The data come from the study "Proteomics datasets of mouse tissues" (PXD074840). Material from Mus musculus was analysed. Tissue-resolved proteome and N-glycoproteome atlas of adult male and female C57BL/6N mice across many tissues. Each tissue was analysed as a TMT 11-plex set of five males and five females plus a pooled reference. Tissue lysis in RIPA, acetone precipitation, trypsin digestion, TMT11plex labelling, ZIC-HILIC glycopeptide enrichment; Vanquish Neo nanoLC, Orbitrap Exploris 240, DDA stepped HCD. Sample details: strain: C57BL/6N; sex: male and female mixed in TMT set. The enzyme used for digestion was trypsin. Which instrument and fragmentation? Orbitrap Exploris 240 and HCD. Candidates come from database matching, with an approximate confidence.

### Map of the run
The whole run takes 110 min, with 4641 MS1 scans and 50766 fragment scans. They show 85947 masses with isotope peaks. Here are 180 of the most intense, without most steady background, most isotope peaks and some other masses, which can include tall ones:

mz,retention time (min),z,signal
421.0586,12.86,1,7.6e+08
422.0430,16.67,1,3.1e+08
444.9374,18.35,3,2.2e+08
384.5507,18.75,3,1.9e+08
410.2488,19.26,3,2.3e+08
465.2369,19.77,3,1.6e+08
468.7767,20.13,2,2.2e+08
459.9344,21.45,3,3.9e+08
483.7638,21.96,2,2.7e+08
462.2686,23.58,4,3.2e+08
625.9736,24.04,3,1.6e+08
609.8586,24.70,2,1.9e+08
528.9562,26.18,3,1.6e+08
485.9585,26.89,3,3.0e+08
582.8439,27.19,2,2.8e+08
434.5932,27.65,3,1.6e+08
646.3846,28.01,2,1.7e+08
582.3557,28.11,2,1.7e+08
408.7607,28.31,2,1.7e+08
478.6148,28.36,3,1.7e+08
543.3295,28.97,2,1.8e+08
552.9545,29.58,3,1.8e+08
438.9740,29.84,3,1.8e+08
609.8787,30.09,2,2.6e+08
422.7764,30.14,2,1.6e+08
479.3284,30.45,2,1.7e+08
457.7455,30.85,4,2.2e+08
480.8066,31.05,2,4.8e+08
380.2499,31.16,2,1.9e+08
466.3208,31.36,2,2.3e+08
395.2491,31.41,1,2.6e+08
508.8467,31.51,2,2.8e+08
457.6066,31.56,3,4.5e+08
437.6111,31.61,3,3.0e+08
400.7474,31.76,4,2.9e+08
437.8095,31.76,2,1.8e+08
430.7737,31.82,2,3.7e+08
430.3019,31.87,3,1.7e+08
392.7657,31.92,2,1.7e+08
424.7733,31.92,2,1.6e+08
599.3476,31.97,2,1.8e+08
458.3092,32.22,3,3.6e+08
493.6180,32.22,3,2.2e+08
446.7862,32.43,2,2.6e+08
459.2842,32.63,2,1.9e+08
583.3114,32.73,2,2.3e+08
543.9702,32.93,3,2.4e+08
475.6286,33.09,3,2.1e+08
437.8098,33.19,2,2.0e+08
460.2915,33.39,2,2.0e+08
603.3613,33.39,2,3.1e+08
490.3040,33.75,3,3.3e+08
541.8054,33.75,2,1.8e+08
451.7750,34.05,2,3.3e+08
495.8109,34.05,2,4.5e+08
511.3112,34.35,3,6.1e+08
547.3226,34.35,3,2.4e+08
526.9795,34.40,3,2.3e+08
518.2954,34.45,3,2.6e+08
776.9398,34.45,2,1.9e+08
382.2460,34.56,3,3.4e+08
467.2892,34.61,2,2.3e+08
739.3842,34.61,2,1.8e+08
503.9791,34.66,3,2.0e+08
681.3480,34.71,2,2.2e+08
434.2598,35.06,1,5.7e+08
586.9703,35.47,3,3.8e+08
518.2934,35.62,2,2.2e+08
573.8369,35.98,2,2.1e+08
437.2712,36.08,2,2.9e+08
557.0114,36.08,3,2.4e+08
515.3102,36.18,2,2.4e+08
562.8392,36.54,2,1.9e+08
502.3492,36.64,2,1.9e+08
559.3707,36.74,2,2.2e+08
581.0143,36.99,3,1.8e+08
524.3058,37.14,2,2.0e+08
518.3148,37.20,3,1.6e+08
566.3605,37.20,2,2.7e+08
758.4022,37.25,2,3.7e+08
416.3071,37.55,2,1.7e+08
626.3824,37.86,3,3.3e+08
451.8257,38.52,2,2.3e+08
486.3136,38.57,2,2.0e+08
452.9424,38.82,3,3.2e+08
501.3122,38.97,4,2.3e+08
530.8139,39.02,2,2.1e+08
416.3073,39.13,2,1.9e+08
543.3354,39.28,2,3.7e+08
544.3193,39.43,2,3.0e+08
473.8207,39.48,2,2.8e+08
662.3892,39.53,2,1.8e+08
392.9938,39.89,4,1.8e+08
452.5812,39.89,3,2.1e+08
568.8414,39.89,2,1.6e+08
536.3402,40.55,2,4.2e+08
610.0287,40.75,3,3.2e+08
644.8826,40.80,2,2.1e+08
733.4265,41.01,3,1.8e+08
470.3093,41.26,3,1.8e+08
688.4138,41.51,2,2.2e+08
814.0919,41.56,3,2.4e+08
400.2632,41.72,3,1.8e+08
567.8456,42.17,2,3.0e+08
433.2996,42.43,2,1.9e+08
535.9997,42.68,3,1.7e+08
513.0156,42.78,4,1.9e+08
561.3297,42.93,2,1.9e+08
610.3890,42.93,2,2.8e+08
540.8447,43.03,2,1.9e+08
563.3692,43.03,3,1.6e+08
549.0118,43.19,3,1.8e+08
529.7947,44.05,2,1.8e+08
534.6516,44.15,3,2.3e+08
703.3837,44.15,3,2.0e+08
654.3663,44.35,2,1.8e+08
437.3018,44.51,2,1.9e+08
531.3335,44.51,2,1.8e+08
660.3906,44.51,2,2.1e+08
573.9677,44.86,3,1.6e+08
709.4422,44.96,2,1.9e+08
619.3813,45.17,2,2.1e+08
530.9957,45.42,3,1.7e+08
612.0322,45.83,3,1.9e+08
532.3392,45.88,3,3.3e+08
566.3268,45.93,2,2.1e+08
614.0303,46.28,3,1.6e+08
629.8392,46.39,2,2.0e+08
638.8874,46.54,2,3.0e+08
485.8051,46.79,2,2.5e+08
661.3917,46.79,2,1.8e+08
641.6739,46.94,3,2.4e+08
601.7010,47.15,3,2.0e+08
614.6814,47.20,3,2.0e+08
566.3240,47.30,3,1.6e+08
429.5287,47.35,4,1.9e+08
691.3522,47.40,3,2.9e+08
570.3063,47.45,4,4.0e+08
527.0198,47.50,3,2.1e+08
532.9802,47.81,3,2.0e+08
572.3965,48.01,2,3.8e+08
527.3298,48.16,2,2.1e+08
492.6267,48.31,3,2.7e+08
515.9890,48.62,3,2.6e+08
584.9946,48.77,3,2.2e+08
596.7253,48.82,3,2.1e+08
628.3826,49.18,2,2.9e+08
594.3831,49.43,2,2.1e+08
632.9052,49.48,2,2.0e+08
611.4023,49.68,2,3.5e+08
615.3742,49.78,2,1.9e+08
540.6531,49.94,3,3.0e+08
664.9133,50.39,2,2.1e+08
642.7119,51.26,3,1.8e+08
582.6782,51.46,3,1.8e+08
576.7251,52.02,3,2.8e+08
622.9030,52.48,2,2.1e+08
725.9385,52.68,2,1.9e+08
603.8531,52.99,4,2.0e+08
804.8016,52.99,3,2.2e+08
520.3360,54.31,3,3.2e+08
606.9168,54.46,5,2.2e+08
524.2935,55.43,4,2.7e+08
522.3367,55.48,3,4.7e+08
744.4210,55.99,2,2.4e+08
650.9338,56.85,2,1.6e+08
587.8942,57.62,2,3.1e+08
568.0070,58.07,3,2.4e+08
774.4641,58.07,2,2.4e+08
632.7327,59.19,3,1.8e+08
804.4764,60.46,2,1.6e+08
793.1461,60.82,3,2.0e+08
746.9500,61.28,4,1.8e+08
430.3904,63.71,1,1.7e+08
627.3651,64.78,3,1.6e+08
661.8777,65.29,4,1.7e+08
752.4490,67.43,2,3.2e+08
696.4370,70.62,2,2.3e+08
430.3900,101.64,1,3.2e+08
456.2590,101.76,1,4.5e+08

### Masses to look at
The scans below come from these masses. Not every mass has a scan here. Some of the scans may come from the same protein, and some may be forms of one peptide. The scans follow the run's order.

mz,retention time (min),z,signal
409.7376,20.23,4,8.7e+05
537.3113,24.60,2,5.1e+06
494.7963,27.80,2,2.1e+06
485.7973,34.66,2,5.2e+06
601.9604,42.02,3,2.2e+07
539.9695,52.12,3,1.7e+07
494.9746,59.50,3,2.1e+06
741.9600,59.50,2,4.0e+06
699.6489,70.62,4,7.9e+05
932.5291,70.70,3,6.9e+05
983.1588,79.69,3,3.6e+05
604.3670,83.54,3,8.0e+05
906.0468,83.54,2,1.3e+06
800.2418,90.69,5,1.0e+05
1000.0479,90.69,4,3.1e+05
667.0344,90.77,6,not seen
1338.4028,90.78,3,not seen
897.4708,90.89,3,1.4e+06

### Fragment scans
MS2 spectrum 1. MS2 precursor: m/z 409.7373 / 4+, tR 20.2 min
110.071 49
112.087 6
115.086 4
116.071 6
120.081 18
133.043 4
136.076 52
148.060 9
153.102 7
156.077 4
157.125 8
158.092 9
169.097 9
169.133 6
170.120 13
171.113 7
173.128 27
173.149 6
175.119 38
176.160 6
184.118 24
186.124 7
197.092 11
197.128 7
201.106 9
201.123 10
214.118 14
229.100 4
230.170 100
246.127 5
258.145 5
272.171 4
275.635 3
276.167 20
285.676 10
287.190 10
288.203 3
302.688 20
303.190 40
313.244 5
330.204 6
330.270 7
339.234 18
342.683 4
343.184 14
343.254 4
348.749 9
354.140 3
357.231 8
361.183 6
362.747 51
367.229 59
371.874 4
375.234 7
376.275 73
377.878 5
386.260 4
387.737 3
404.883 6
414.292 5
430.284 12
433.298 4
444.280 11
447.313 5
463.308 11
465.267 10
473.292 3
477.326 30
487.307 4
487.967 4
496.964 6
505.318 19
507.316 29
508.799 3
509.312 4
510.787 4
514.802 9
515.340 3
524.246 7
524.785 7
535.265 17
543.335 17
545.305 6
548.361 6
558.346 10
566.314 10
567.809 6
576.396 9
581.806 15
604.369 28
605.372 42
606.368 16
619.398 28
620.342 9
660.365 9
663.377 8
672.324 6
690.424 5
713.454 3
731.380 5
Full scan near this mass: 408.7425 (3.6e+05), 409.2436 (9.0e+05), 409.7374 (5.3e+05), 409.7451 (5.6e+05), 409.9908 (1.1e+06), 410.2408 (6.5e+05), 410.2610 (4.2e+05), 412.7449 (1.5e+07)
Candidates:
1. (+229.16)-HK(+229.16)YEN(+0.98)K(+229.16)E | almost certain
From: Cytochrome b-c1 complex subunit 9 (Uqcr10, Q8R1I1)
Fragment annotation:
imm. H 110.071
imm. Y 136.076
y1 148.060
b1(2+) 184.118
whole tag 230.170
a1 339.234
b2(2+) 362.747
b1 367.229
b5(3+) 377.878
b3(2+) 444.280
y2-H2O 487.307
b6(3+) 496.964
y2 505.318
b4(2+) 508.799
b5(2+) 566.314
y3 620.342
y4-H2O 731.380

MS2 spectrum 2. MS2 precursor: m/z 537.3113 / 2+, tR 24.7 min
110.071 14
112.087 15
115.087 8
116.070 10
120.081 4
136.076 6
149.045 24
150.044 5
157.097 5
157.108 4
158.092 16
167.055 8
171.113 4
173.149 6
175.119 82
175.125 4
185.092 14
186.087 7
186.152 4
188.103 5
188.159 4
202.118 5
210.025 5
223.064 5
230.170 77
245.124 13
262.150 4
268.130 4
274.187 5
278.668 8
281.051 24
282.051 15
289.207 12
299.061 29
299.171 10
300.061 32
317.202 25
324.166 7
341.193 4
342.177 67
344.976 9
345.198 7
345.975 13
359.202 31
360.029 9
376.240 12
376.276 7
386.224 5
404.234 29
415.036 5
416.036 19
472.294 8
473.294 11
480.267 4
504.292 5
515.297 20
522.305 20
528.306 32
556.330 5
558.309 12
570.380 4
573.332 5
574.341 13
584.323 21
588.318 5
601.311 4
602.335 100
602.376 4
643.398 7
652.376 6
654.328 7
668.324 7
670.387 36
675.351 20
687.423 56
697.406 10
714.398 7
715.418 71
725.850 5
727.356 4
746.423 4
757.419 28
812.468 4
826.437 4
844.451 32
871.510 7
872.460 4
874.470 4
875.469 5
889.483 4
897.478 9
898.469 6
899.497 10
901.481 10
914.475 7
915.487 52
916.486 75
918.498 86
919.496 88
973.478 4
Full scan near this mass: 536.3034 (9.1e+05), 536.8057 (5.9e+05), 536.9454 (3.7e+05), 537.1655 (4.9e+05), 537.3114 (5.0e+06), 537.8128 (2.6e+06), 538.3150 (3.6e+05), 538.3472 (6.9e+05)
Candidates:
1. (+229.16)-SSPTIPSR | almost certain
From: Cytochrome b-c1 complex subunit 9 (Uqcr10, Q8R1I1)
Fragment annotation:
imm. R-NH3 112.087
y1-H2O 157.108
y1-NH3 158.092
y1 175.119
whole tag 230.170
y2-NH3 245.124
y2 262.150
a1 289.207
b1 317.202
y3-H2O 341.193
y3-NH3 342.177
y3 359.202
a2 376.240
b2-H2O 386.224
b2 404.234
a3 473.294
parent-H2O(2+) 528.306
y5 573.332
a4 574.341
b4-H2O 584.323
b4 602.335
y6-H2O 652.376
y6 670.387
a5 687.423
b5-H2O 697.406
b5 715.418
y7 757.419
b6 812.468
a7 871.510
b7 899.497

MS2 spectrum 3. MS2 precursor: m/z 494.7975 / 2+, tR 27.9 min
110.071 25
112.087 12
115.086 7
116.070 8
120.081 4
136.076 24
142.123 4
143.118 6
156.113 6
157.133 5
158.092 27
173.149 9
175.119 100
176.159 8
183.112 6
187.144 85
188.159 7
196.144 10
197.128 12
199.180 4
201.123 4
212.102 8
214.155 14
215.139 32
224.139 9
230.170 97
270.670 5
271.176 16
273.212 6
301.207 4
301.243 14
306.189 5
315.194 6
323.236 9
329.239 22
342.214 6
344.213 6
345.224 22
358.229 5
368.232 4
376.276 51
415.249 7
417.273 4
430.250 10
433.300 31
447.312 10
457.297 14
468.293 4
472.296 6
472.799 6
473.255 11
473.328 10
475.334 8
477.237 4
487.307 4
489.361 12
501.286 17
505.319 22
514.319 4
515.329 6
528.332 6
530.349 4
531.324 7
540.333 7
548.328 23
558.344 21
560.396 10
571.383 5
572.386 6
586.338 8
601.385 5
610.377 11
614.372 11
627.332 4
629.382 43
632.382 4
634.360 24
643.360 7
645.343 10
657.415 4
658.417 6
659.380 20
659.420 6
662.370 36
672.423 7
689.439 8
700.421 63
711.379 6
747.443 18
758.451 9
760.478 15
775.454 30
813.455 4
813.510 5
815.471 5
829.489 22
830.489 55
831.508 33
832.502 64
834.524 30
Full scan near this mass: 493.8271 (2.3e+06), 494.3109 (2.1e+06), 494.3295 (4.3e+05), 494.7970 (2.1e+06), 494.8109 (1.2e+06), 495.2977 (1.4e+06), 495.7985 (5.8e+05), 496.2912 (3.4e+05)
Candidates:
1. IAGLEEK(+229.16) | about even
From: Rho GTPase-activating protein 31 (Arhgap31, A6X8Z5), if the peptide is right
Fragment annotation:
a2 157.133
a3 214.155
b3-H2O 224.139
whole tag 230.170
y1 376.276
y2-H2O 487.307
y2 505.319
y3 634.360
y4 747.443

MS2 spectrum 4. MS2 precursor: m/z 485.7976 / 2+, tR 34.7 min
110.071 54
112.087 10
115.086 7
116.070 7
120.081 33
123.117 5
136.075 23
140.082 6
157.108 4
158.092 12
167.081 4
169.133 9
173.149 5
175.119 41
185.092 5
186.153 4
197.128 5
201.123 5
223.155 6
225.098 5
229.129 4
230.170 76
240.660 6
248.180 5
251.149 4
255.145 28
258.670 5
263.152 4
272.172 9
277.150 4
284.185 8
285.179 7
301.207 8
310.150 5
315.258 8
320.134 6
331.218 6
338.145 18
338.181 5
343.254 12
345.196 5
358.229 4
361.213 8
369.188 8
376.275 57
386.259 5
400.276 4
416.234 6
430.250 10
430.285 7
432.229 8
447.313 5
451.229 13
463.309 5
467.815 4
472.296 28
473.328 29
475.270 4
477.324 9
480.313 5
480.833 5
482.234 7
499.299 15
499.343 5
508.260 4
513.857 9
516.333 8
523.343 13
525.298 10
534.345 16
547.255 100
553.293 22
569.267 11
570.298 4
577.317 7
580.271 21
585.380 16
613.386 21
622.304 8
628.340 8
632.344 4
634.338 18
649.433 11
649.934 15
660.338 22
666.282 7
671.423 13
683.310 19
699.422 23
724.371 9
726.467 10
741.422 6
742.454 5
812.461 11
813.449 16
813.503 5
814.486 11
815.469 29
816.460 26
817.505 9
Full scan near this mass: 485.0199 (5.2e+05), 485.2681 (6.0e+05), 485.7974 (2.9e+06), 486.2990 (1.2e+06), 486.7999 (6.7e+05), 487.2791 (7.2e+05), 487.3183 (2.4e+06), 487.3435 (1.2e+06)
Candidates:
1. (+229.16)-IEIGGPR | highly likely
From: Rho GTPase-activating protein 31 (Arhgap31, A6X8Z5)
Fragment annotation:
imm. R-NH3 112.087
y1-H2O 157.108
y1-NH3 158.092
y1 175.119
whole tag 230.170
y2-NH3 255.145
y2 272.172
a1 315.258
b1 343.254
y4-NH3 369.188
b2 472.296
y5 499.299
b3 585.380
y6 628.340
a5 671.423
b5 699.422

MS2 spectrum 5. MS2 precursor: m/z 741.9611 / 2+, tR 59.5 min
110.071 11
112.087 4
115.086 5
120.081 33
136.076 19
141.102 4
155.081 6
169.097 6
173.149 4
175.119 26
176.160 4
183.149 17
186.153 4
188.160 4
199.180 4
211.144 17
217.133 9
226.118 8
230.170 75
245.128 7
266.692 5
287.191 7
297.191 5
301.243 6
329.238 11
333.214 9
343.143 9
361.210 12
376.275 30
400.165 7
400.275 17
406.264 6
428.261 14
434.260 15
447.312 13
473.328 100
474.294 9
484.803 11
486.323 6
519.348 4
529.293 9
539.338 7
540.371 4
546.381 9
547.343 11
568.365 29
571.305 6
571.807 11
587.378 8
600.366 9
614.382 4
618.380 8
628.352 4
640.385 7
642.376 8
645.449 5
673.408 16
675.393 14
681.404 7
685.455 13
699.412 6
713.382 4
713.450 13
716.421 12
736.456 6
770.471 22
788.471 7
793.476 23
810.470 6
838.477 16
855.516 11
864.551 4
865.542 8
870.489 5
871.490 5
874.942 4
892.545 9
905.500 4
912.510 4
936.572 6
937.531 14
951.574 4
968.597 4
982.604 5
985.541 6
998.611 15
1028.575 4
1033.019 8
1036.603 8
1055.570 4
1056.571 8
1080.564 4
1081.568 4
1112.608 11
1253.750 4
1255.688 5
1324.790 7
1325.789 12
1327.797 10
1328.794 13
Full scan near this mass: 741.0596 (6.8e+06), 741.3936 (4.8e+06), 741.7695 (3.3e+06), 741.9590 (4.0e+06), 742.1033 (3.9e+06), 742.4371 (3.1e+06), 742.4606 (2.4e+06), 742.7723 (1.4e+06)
Candidates:
1. (+229.16)-GFLAGYVVAK(+229.16) | almost certain
From: Predicted gene, 58354 (Gm58354, A0AAQ4VMW9)
Fragment annotation:
imm. F 120.081
imm. Y 136.076
whole tag 230.170
b1 287.191
y1 376.275
a2 406.264
b2 434.260
y2 447.312
a3 519.348
y3 546.381
b3 547.343
b4-H2O 600.366
b4 618.380
y4 645.449
y7 936.572
b7 937.531
b8 1036.603

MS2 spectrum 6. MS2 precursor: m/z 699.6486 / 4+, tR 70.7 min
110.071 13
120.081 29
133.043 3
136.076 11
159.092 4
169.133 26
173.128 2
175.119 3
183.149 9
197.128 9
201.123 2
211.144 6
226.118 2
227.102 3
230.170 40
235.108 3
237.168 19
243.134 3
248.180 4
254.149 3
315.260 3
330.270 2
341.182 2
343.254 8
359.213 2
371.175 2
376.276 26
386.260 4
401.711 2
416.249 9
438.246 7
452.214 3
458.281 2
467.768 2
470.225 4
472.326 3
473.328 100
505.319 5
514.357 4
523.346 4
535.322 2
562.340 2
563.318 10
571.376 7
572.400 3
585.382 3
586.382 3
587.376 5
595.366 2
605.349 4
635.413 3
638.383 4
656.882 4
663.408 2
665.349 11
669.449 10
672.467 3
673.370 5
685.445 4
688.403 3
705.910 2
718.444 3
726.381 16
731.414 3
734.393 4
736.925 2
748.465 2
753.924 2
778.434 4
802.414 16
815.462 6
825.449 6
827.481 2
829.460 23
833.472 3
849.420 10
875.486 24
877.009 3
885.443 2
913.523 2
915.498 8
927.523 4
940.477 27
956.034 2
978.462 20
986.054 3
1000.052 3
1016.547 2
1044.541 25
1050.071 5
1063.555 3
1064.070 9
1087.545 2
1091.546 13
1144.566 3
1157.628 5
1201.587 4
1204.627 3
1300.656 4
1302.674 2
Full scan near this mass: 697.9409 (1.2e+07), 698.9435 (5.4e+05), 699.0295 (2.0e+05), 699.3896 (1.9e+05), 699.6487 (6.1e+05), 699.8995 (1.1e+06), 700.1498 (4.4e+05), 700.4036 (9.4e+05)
Candidates:
1. (+229.16)-WFYVDFGGVK(+229.16)PVGSEPVPK(+229.16) | almost certain
From: Electrogenic aspartate/glutamate antiporter SLC25A13, mitochondrial (Slc25a13, Q9QXX4)
Fragment annotation:
imm. F 120.081
imm. Y 136.076
imm. W 159.092
int PV-CO 169.133
int PV 197.128
int EP 227.102
whole tag 230.170
y2(2+) 237.168
int PVG 254.149
int PVGS 341.182
y1 376.276
b1 416.249
int PVGSE 470.225
y2 473.328
int GVK(+229.16) 514.357
a2 535.322
b2 563.318
int GGVK(+229.16) 571.376
y3 572.400
y4 669.449
b3 726.381
y10(2+) 748.465
b4 825.449
b10(2+) 829.460
b12(2+) 927.523
b5 940.477
b13(2+) 956.034
b15(2+) 1064.070
b6 1087.545
b7 1144.566
b8 1201.587
b9 1300.656

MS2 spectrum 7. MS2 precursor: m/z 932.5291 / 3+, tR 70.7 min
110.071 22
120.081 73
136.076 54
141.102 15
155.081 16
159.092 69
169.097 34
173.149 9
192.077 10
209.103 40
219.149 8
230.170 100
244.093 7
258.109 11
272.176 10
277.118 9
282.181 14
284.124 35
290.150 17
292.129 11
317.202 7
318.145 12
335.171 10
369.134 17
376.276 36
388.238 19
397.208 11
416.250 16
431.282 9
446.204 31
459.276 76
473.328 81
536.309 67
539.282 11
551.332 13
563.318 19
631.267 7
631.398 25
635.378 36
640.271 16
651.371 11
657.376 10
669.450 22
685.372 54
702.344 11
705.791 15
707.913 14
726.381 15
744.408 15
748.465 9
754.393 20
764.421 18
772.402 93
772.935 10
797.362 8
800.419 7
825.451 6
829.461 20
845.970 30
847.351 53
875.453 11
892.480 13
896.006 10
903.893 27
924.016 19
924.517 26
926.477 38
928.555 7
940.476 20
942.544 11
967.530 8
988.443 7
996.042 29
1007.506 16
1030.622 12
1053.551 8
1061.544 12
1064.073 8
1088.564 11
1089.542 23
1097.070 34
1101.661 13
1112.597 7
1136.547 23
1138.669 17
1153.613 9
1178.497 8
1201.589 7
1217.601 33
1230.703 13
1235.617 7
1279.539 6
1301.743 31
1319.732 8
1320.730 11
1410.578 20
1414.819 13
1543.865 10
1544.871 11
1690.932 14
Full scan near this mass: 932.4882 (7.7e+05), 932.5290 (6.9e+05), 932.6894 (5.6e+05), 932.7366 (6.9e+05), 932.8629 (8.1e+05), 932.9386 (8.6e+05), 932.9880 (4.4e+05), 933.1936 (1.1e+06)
Same neutral mass as scan 6, in a different charge state and at about the same time. Recurring here: scan 6's b5, b8, b10(2+), b15(2+), y1, y2, y4 and y10(2+).
Candidates:
1. (+229.16)-WFYVDFGGVK(+229.16)PVGSEPVPK(+229.16) | almost certain
From: Electrogenic aspartate/glutamate antiporter SLC25A13, mitochondrial (Slc25a13, Q9QXX4)
Fragment annotation:
imm. F 120.081
imm. Y 136.076
imm. W 159.092
whole tag 230.170
y1 376.276
b1 416.250
y2 473.328
b2 563.318
y4 669.450
b3 726.381
y10(2+) 748.465
b4 825.451
b10(2+) 829.461
y14(2+) 928.555
b5 940.476
y7 942.544
b15(2+) 1064.073
b16(2+) 1112.597
y9 1138.669
b17-NH3(2+) 1153.613
b8 1201.589

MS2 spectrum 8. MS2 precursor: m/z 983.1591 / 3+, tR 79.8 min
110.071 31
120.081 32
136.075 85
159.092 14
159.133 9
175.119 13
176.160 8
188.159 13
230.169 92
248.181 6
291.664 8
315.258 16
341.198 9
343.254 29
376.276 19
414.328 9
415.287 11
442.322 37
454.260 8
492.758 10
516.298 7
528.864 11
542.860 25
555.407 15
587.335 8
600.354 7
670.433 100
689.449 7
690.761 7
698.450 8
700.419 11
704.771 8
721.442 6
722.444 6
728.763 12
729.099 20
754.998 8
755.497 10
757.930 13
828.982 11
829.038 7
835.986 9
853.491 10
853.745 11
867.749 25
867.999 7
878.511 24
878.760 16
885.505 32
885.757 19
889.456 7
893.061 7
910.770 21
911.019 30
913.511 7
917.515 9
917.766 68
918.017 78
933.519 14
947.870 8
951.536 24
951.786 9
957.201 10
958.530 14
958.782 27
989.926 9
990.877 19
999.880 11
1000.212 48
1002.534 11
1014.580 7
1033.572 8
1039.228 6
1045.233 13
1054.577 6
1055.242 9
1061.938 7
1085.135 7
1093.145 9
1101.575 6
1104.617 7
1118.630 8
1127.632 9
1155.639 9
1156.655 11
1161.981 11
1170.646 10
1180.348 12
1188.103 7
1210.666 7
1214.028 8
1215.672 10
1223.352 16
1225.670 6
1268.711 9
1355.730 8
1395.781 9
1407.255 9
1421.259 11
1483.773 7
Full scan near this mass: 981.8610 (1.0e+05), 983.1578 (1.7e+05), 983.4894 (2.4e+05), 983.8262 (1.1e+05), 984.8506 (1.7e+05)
Candidates: no reliable match

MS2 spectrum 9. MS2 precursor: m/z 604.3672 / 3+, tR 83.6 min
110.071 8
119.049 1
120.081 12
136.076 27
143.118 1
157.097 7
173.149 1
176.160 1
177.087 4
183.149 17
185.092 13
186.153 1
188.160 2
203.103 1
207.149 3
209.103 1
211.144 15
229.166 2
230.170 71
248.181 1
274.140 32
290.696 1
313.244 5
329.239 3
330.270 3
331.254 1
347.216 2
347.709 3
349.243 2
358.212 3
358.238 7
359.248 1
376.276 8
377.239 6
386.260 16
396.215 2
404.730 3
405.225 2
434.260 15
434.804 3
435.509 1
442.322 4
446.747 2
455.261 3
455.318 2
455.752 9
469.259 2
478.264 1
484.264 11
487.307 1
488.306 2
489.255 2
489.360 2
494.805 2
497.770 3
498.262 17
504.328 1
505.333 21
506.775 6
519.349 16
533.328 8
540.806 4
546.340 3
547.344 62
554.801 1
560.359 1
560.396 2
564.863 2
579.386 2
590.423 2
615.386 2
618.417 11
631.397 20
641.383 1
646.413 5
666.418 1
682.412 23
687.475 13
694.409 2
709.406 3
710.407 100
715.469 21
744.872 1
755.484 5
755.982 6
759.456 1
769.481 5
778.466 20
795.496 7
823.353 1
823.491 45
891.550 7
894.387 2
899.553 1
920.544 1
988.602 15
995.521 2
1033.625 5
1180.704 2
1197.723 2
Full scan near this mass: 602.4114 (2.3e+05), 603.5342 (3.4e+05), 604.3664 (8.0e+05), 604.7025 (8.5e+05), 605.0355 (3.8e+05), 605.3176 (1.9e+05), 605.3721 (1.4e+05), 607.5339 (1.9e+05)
Candidates:
1. (+229.16)-FGLYLPLFK(+229.16)PSA | almost certain
From: Electrogenic aspartate/glutamate antiporter SLC25A13, mitochondrial (Slc25a13, Q9QXX4)
Fragment annotation:
imm. F 120.081
imm. Y 136.076
int PS-CO 157.097
y2 177.087
int LP-CO 183.149
int PS 185.092
int LP 211.144
whole tag 230.170
y3 274.140
a1 349.243
int PLF 358.212
b1 377.239
b2 434.260
int K(+229.16)P 455.318
y7(2+) 494.805
int FK(+229.16) 505.333
a3 519.349
b3 547.344
int LFK(+229.16) 618.417
y4 631.397
a4 682.412
b4 710.407
int PLFK(+229.16) 715.469
b9(2+) 769.481
y5 778.466
a5 795.496
b5 823.491
y6 891.550
int PLFK(+229.16)PS 899.553
b6 920.544
y7 988.602
b7 1033.625
b8 1180.704

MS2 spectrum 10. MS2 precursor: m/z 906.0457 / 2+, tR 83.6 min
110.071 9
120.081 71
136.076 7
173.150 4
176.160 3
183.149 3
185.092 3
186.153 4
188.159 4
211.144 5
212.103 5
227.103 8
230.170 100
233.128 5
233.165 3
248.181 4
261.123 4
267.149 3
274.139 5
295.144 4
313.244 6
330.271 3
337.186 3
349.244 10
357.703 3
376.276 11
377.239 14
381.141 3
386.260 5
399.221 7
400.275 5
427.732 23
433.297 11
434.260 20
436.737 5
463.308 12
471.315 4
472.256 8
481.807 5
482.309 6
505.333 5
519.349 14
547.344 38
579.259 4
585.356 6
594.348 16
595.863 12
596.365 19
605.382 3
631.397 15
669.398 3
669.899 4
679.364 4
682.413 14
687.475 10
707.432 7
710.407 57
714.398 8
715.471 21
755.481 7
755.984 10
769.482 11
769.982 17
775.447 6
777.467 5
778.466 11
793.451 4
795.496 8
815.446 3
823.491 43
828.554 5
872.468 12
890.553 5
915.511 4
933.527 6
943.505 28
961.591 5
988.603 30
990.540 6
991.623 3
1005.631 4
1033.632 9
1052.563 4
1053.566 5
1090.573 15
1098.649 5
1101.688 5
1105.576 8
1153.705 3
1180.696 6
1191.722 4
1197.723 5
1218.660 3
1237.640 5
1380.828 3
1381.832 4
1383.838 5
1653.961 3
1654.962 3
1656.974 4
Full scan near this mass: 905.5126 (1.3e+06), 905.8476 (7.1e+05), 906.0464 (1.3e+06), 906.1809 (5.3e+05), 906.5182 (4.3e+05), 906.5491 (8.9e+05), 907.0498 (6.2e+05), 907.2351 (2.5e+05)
Same neutral mass as scan 9, in a different charge state and at about the same time. Recurring here: that scan's b5, b7, b8, b9(2+), y3, y4, y5 and y7.
Candidates:
1. (+229.16)-FGLYLPLFK(+229.16)PSA | almost certain
From: Electrogenic aspartate/glutamate antiporter SLC25A13, mitochondrial (Slc25a13, Q9QXX4)
Fragment annotation:
imm. F 120.081
imm. Y 136.076
whole tag 230.170
y3 274.139
a1 349.244
b1 377.239
b2 434.260
a3 519.349
b3 547.344
y4 631.397
a4 682.413
b4 710.407
int PLFK(+229.16) 715.471
b9(2+) 769.482
b9(2+) isotope 769.982
y5 778.466
a5 795.496
b5 823.491
y7 988.603
a7 1005.631
b7 1033.632
y8 1101.688
b8 1180.696

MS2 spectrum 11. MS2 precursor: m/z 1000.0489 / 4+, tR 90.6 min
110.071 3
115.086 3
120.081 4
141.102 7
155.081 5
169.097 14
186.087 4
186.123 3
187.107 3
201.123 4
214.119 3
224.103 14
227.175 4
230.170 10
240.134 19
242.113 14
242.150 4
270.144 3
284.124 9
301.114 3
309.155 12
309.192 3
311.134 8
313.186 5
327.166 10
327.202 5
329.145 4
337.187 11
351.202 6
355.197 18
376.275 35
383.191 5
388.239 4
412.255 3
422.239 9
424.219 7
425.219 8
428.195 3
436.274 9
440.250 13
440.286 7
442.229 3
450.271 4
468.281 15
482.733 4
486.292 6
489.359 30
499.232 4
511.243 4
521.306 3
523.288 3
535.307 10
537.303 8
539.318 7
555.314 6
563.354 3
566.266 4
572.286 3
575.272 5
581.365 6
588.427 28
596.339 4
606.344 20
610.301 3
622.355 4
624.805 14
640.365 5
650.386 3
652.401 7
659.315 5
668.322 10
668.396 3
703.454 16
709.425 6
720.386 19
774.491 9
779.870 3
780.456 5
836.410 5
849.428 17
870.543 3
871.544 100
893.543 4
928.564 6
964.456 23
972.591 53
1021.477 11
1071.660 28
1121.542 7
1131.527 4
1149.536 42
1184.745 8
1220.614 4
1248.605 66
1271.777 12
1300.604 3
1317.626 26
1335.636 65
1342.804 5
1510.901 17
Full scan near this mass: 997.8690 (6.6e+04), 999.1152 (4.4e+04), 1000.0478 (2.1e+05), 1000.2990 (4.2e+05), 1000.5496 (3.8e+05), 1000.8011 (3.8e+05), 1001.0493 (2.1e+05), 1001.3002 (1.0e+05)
Candidates:
1. (+229.16)-ASFANEDGQVSPGSLLLAGAIAGMPAASLVTPADVIK(+229.16) | almost certain
From: Electrogenic aspartate/glutamate antiporter SLC25A13, mitochondrial (Slc25a13, Q9QXX4)
Fragment annotation:
imm. F 120.081
int PA-CO 141.102
int PG 155.081
int PA 169.097
int AN 186.087
int VS 187.107
int SL 201.123
int SPG-H2O 224.103
int LL 227.175
whole tag 230.170
int PAA 240.134
int SPG 242.113
int LAG 242.150
int TPA 270.144
int PAD 284.124
int DGQ 301.114
int LAGA 313.186
int PAAS 327.166
int SPGS 329.145
int PGSL 355.197
y1 376.275
int PADV 383.191
b2 388.239
y6(2+) 436.274
int PAASL 440.250
int PGSLL 468.281
y2 489.359
b3 535.307
int PAASLV 539.318
int PGSLLL 581.365
y3 588.427
b4 606.344
y4 703.454
b5 720.386
y5 774.491
b6 849.428
y6 871.544
b7 964.456
y7 972.591
b8 1021.477
y8 1071.660
a9 1121.542
b9-H2O 1131.527
b9 1149.536
y9 1184.745
a10 1220.614
b10 1248.605
y10 1271.777
b11-H2O 1317.626
b11 1335.636
y11 1342.804
y13 1510.901

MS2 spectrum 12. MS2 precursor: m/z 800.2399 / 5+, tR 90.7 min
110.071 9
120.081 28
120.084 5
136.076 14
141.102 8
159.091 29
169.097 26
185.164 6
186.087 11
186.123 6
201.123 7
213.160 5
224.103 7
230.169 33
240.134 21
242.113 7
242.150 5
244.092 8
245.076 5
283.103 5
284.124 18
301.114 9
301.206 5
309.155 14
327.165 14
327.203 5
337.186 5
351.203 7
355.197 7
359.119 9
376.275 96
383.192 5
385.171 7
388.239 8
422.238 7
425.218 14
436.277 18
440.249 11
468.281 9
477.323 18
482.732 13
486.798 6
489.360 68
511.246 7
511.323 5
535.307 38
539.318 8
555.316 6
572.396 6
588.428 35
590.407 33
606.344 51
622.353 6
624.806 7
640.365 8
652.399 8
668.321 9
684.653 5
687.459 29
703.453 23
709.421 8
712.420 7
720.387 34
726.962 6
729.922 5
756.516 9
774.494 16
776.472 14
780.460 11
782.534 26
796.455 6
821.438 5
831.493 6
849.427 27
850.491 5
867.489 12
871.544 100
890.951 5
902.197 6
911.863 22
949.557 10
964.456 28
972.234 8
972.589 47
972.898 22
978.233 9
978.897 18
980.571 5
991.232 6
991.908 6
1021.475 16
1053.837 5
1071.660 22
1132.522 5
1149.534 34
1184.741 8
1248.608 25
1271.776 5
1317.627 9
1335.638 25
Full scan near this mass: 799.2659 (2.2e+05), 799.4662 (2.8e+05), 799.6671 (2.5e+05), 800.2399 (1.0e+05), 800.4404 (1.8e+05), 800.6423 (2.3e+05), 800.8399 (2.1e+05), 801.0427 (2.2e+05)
The same neutral mass as scan 11, in a different charge state and at about the same time. Recurring here: scan 11's y4, y5, y6, y6(2+), y7, y8, y9 and y10.
Candidates:
1. (+229.16)-ASFANEDGQVSPGSLLLAGAIAGMPAASLVTPADVIK(+229.16) | almost certain
From: Electrogenic aspartate/glutamate antiporter SLC25A13, mitochondrial (Slc25a13, Q9QXX4)
Fragment annotation:
imm. F 120.081
int PA-CO 141.102
int PA 169.097
int LV-CO 185.164
int AN 186.087
int SL 201.123
int LV 213.160
int SPG-H2O 224.103
whole tag 230.169
int PAA 240.134
int SPG 242.113
int LAG 242.150
int NE 244.092
int ED 245.076
int PAD 284.124
int DGQ 301.114
b1 301.206
int PAAS 327.165
int PGSL 355.197
int NED 359.119
y1 376.275
int PADV 383.192
int TPAD 385.171
b2 388.239
y6(2+) 436.277
int PAASL 440.249
int PGSLL 468.281
y7(2+) 486.798
y2 489.360
b3 535.307
int PAASLV 539.318
y3 588.428
b4 606.344
y4 703.453
b5 720.387
y5 774.494
a6 821.438
b6 849.427
y6 871.544
b7 964.456
y7 972.589
b8 1021.475
y8 1071.660
b9 1149.534
y9 1184.741
b10 1248.608
y10 1271.776
b11-H2O 1317.627
b11 1335.638

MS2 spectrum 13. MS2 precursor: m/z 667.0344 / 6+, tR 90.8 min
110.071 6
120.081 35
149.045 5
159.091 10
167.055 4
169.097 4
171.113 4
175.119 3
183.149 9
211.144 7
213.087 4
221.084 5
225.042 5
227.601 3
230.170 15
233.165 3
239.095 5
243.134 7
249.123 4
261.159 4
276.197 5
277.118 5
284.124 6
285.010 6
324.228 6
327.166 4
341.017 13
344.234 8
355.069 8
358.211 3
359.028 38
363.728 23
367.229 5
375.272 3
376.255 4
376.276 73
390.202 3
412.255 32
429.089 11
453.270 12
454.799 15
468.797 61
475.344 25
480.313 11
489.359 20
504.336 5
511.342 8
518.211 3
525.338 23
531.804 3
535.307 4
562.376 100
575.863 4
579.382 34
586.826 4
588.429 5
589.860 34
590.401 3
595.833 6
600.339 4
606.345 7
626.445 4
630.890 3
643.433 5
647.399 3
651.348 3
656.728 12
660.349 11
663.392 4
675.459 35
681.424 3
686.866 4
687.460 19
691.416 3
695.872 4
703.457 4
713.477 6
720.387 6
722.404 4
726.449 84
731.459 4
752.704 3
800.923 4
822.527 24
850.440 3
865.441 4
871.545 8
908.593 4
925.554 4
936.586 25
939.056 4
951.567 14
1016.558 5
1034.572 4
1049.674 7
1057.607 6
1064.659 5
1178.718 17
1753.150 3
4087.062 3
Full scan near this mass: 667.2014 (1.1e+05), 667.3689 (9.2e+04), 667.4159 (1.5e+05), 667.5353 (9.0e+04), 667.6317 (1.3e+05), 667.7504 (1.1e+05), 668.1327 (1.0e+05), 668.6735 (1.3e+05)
Same neutral mass as scan 12, at another charge and at about the same time. Recurring here: scan 12's b3, b4, b5, y1, y2, y3, y4 and y6.
Candidates:
1. (+229.16)-ASFANEDGQVSPGSLLLAGAIAGMPAASLVTPADVIK(+229.16) | about even
From: Electrogenic aspartate/glutamate antiporter SLC25A13, mitochondrial (Slc25a13, Q9QXX4), if the peptide is right
Fragment annotation:
imm. F 120.081
whole tag 230.170
y1 376.276
y2 489.359
b3 535.307
y3 588.429
b4 606.345
y11-NH3(2+) 663.392
y4 703.457
b5 720.387
y6 871.545
Looks chimeric with: (+229.16)-HLVFPLLEFLSVK(+229.16)/3 at m/z 667.42, with y2 475.344, b2 480.313, y3 562.376, b3 579.382, y4 675.459, b4 726.449, y5 822.527, b6 936.586, y6 951.567, b7 1049.674, y7 1064.659, b8 1178.718

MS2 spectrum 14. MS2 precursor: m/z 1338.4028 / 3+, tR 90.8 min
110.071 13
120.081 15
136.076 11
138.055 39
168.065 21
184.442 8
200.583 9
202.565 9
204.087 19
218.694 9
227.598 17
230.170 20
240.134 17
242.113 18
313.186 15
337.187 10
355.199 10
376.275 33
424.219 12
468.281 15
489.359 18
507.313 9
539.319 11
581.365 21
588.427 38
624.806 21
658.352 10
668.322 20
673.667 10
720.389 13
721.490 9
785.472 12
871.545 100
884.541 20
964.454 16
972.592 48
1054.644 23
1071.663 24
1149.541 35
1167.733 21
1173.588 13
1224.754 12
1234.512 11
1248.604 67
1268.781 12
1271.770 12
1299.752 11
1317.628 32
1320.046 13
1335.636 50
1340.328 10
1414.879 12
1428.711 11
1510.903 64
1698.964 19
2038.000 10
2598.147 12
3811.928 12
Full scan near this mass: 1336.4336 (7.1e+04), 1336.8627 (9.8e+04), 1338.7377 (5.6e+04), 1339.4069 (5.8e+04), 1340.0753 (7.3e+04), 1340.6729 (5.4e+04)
Relative to scan 11, the neutral mass is about 16.02 Da heavier. Recurring here: scan 11's y1, y2, y3, y6, y7, y8, y10 and y13.
Candidates:
1. (+229.16)-ASFANEDGQVSP(+15.99)GSLLLAGAIAGMPAASLVTPADVIK(+229.16) | more likely than not
2. (+229.16)-ASFANEDGQVSPGSLLLAGAIAGM(+15.99)PAASLVTPADVIK(+229.16) | less likely
From: Electrogenic aspartate/glutamate antiporter SLC25A13, mitochondrial (Slc25a13, Q9QXX4)
Fragment annotation for the first candidate:
imm. F 120.081
whole tag 230.170
int PAA 240.134
int LAGA 313.186
y1 376.275
y2 489.359
a3 507.313
int PAASLV 539.319
y3 588.427
b5 720.389
y6 871.545
b7 964.454
y7 972.592
y8 1071.663
b9 1149.541
b10 1248.604
y10 1271.770
b11-H2O 1317.628
b11 1335.636
y13 1510.903
y15 1698.964

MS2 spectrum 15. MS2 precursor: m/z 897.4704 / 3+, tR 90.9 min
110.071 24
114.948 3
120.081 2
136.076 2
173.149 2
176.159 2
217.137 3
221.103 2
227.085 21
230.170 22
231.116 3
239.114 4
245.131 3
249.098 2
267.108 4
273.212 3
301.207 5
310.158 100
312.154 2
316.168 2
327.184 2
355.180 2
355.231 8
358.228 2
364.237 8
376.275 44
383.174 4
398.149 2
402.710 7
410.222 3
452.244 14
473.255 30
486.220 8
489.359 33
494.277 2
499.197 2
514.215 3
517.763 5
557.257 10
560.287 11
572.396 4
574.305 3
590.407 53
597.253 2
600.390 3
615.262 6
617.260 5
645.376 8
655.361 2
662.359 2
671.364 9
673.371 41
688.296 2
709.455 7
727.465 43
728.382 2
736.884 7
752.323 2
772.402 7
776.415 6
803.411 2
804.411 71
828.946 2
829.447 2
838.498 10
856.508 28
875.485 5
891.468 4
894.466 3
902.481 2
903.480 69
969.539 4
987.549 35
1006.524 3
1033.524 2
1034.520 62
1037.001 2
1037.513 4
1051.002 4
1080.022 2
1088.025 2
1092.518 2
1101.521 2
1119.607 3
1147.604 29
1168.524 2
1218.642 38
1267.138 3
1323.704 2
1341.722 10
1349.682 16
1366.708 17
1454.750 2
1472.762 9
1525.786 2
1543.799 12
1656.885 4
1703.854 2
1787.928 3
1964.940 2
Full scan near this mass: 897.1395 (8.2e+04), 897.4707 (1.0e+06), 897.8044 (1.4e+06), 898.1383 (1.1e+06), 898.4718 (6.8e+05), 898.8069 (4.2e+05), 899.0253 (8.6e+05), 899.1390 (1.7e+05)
Candidates: unassigned

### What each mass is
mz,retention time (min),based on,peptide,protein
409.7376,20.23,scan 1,(+229.16)-HK(+229.16)YEN(+0.98)K(+229.16)E,Uqcr10
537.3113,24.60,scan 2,(+229.16)-SSPTIPSR,Uqcr10
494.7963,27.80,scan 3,IAGLEEK(+229.16) (uncertain),"Arhgap31, if the peptide is right"
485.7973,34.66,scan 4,(+229.16)-IEIGGPR,Arhgap31
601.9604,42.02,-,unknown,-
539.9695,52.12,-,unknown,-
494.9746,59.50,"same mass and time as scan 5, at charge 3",(+229.16)-GFLAGYVVAK(+229.16),"Predicted gene, 58354 (A0AAQ4VMW9)"
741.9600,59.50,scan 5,(+229.16)-GFLAGYVVAK(+229.16),"Predicted gene, 58354 (A0AAQ4VMW9)"
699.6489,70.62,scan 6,(+229.16)-WFYVDFGGVK(+229.16)PVGSEPVPK(+229.16),Slc25a13
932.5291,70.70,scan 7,(+229.16)-WFYVDFGGVK(+229.16)PVGSEPVPK(+229.16),Slc25a13
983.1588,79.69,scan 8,unknown,-
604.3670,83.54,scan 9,(+229.16)-FGLYLPLFK(+229.16)PSA,Slc25a13
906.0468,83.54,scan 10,(+229.16)-FGLYLPLFK(+229.16)PSA,Slc25a13
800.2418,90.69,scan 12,(+229.16)-ASFANEDGQVSPGSLLLAGAIAGMPAASLVTPADVIK(+229.16),Slc25a13
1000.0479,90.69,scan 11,(+229.16)-ASFANEDGQVSPGSLLLAGAIAGMPAASLVTPADVIK(+229.16),Slc25a13
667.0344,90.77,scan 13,(+229.16)-ASFANEDGQVSPGSLLLAGAIAGMPAASLVTPADVIK(+229.16) (uncertain),"Slc25a13, if the peptide is right"
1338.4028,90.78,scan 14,(+229.16)-ASFANEDGQVSP(+15.99)GSLLLAGAIAGMPAASLVTPADVIK(+229.16) (site uncertain),Slc25a13
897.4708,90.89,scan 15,unknown,-

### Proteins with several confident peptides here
- Scans 1 and 2: 2 peptides of Cytochrome b-c1 complex subunit 9 (Uqcr10, Q8R1I1). These scans cover residues 2-9 and 58-64 of its 64 residues.
- Scans 6, 7, 9, 10, 11, 12 and 14: 3 peptides of Electrogenic aspartate/glutamate antiporter SLC25A13, mitochondrial (Slc25a13, Q9QXX4). These scans cover residues 510-546, 607-625 and 655-666 of its 676 residues. Scan 13 may belong here too.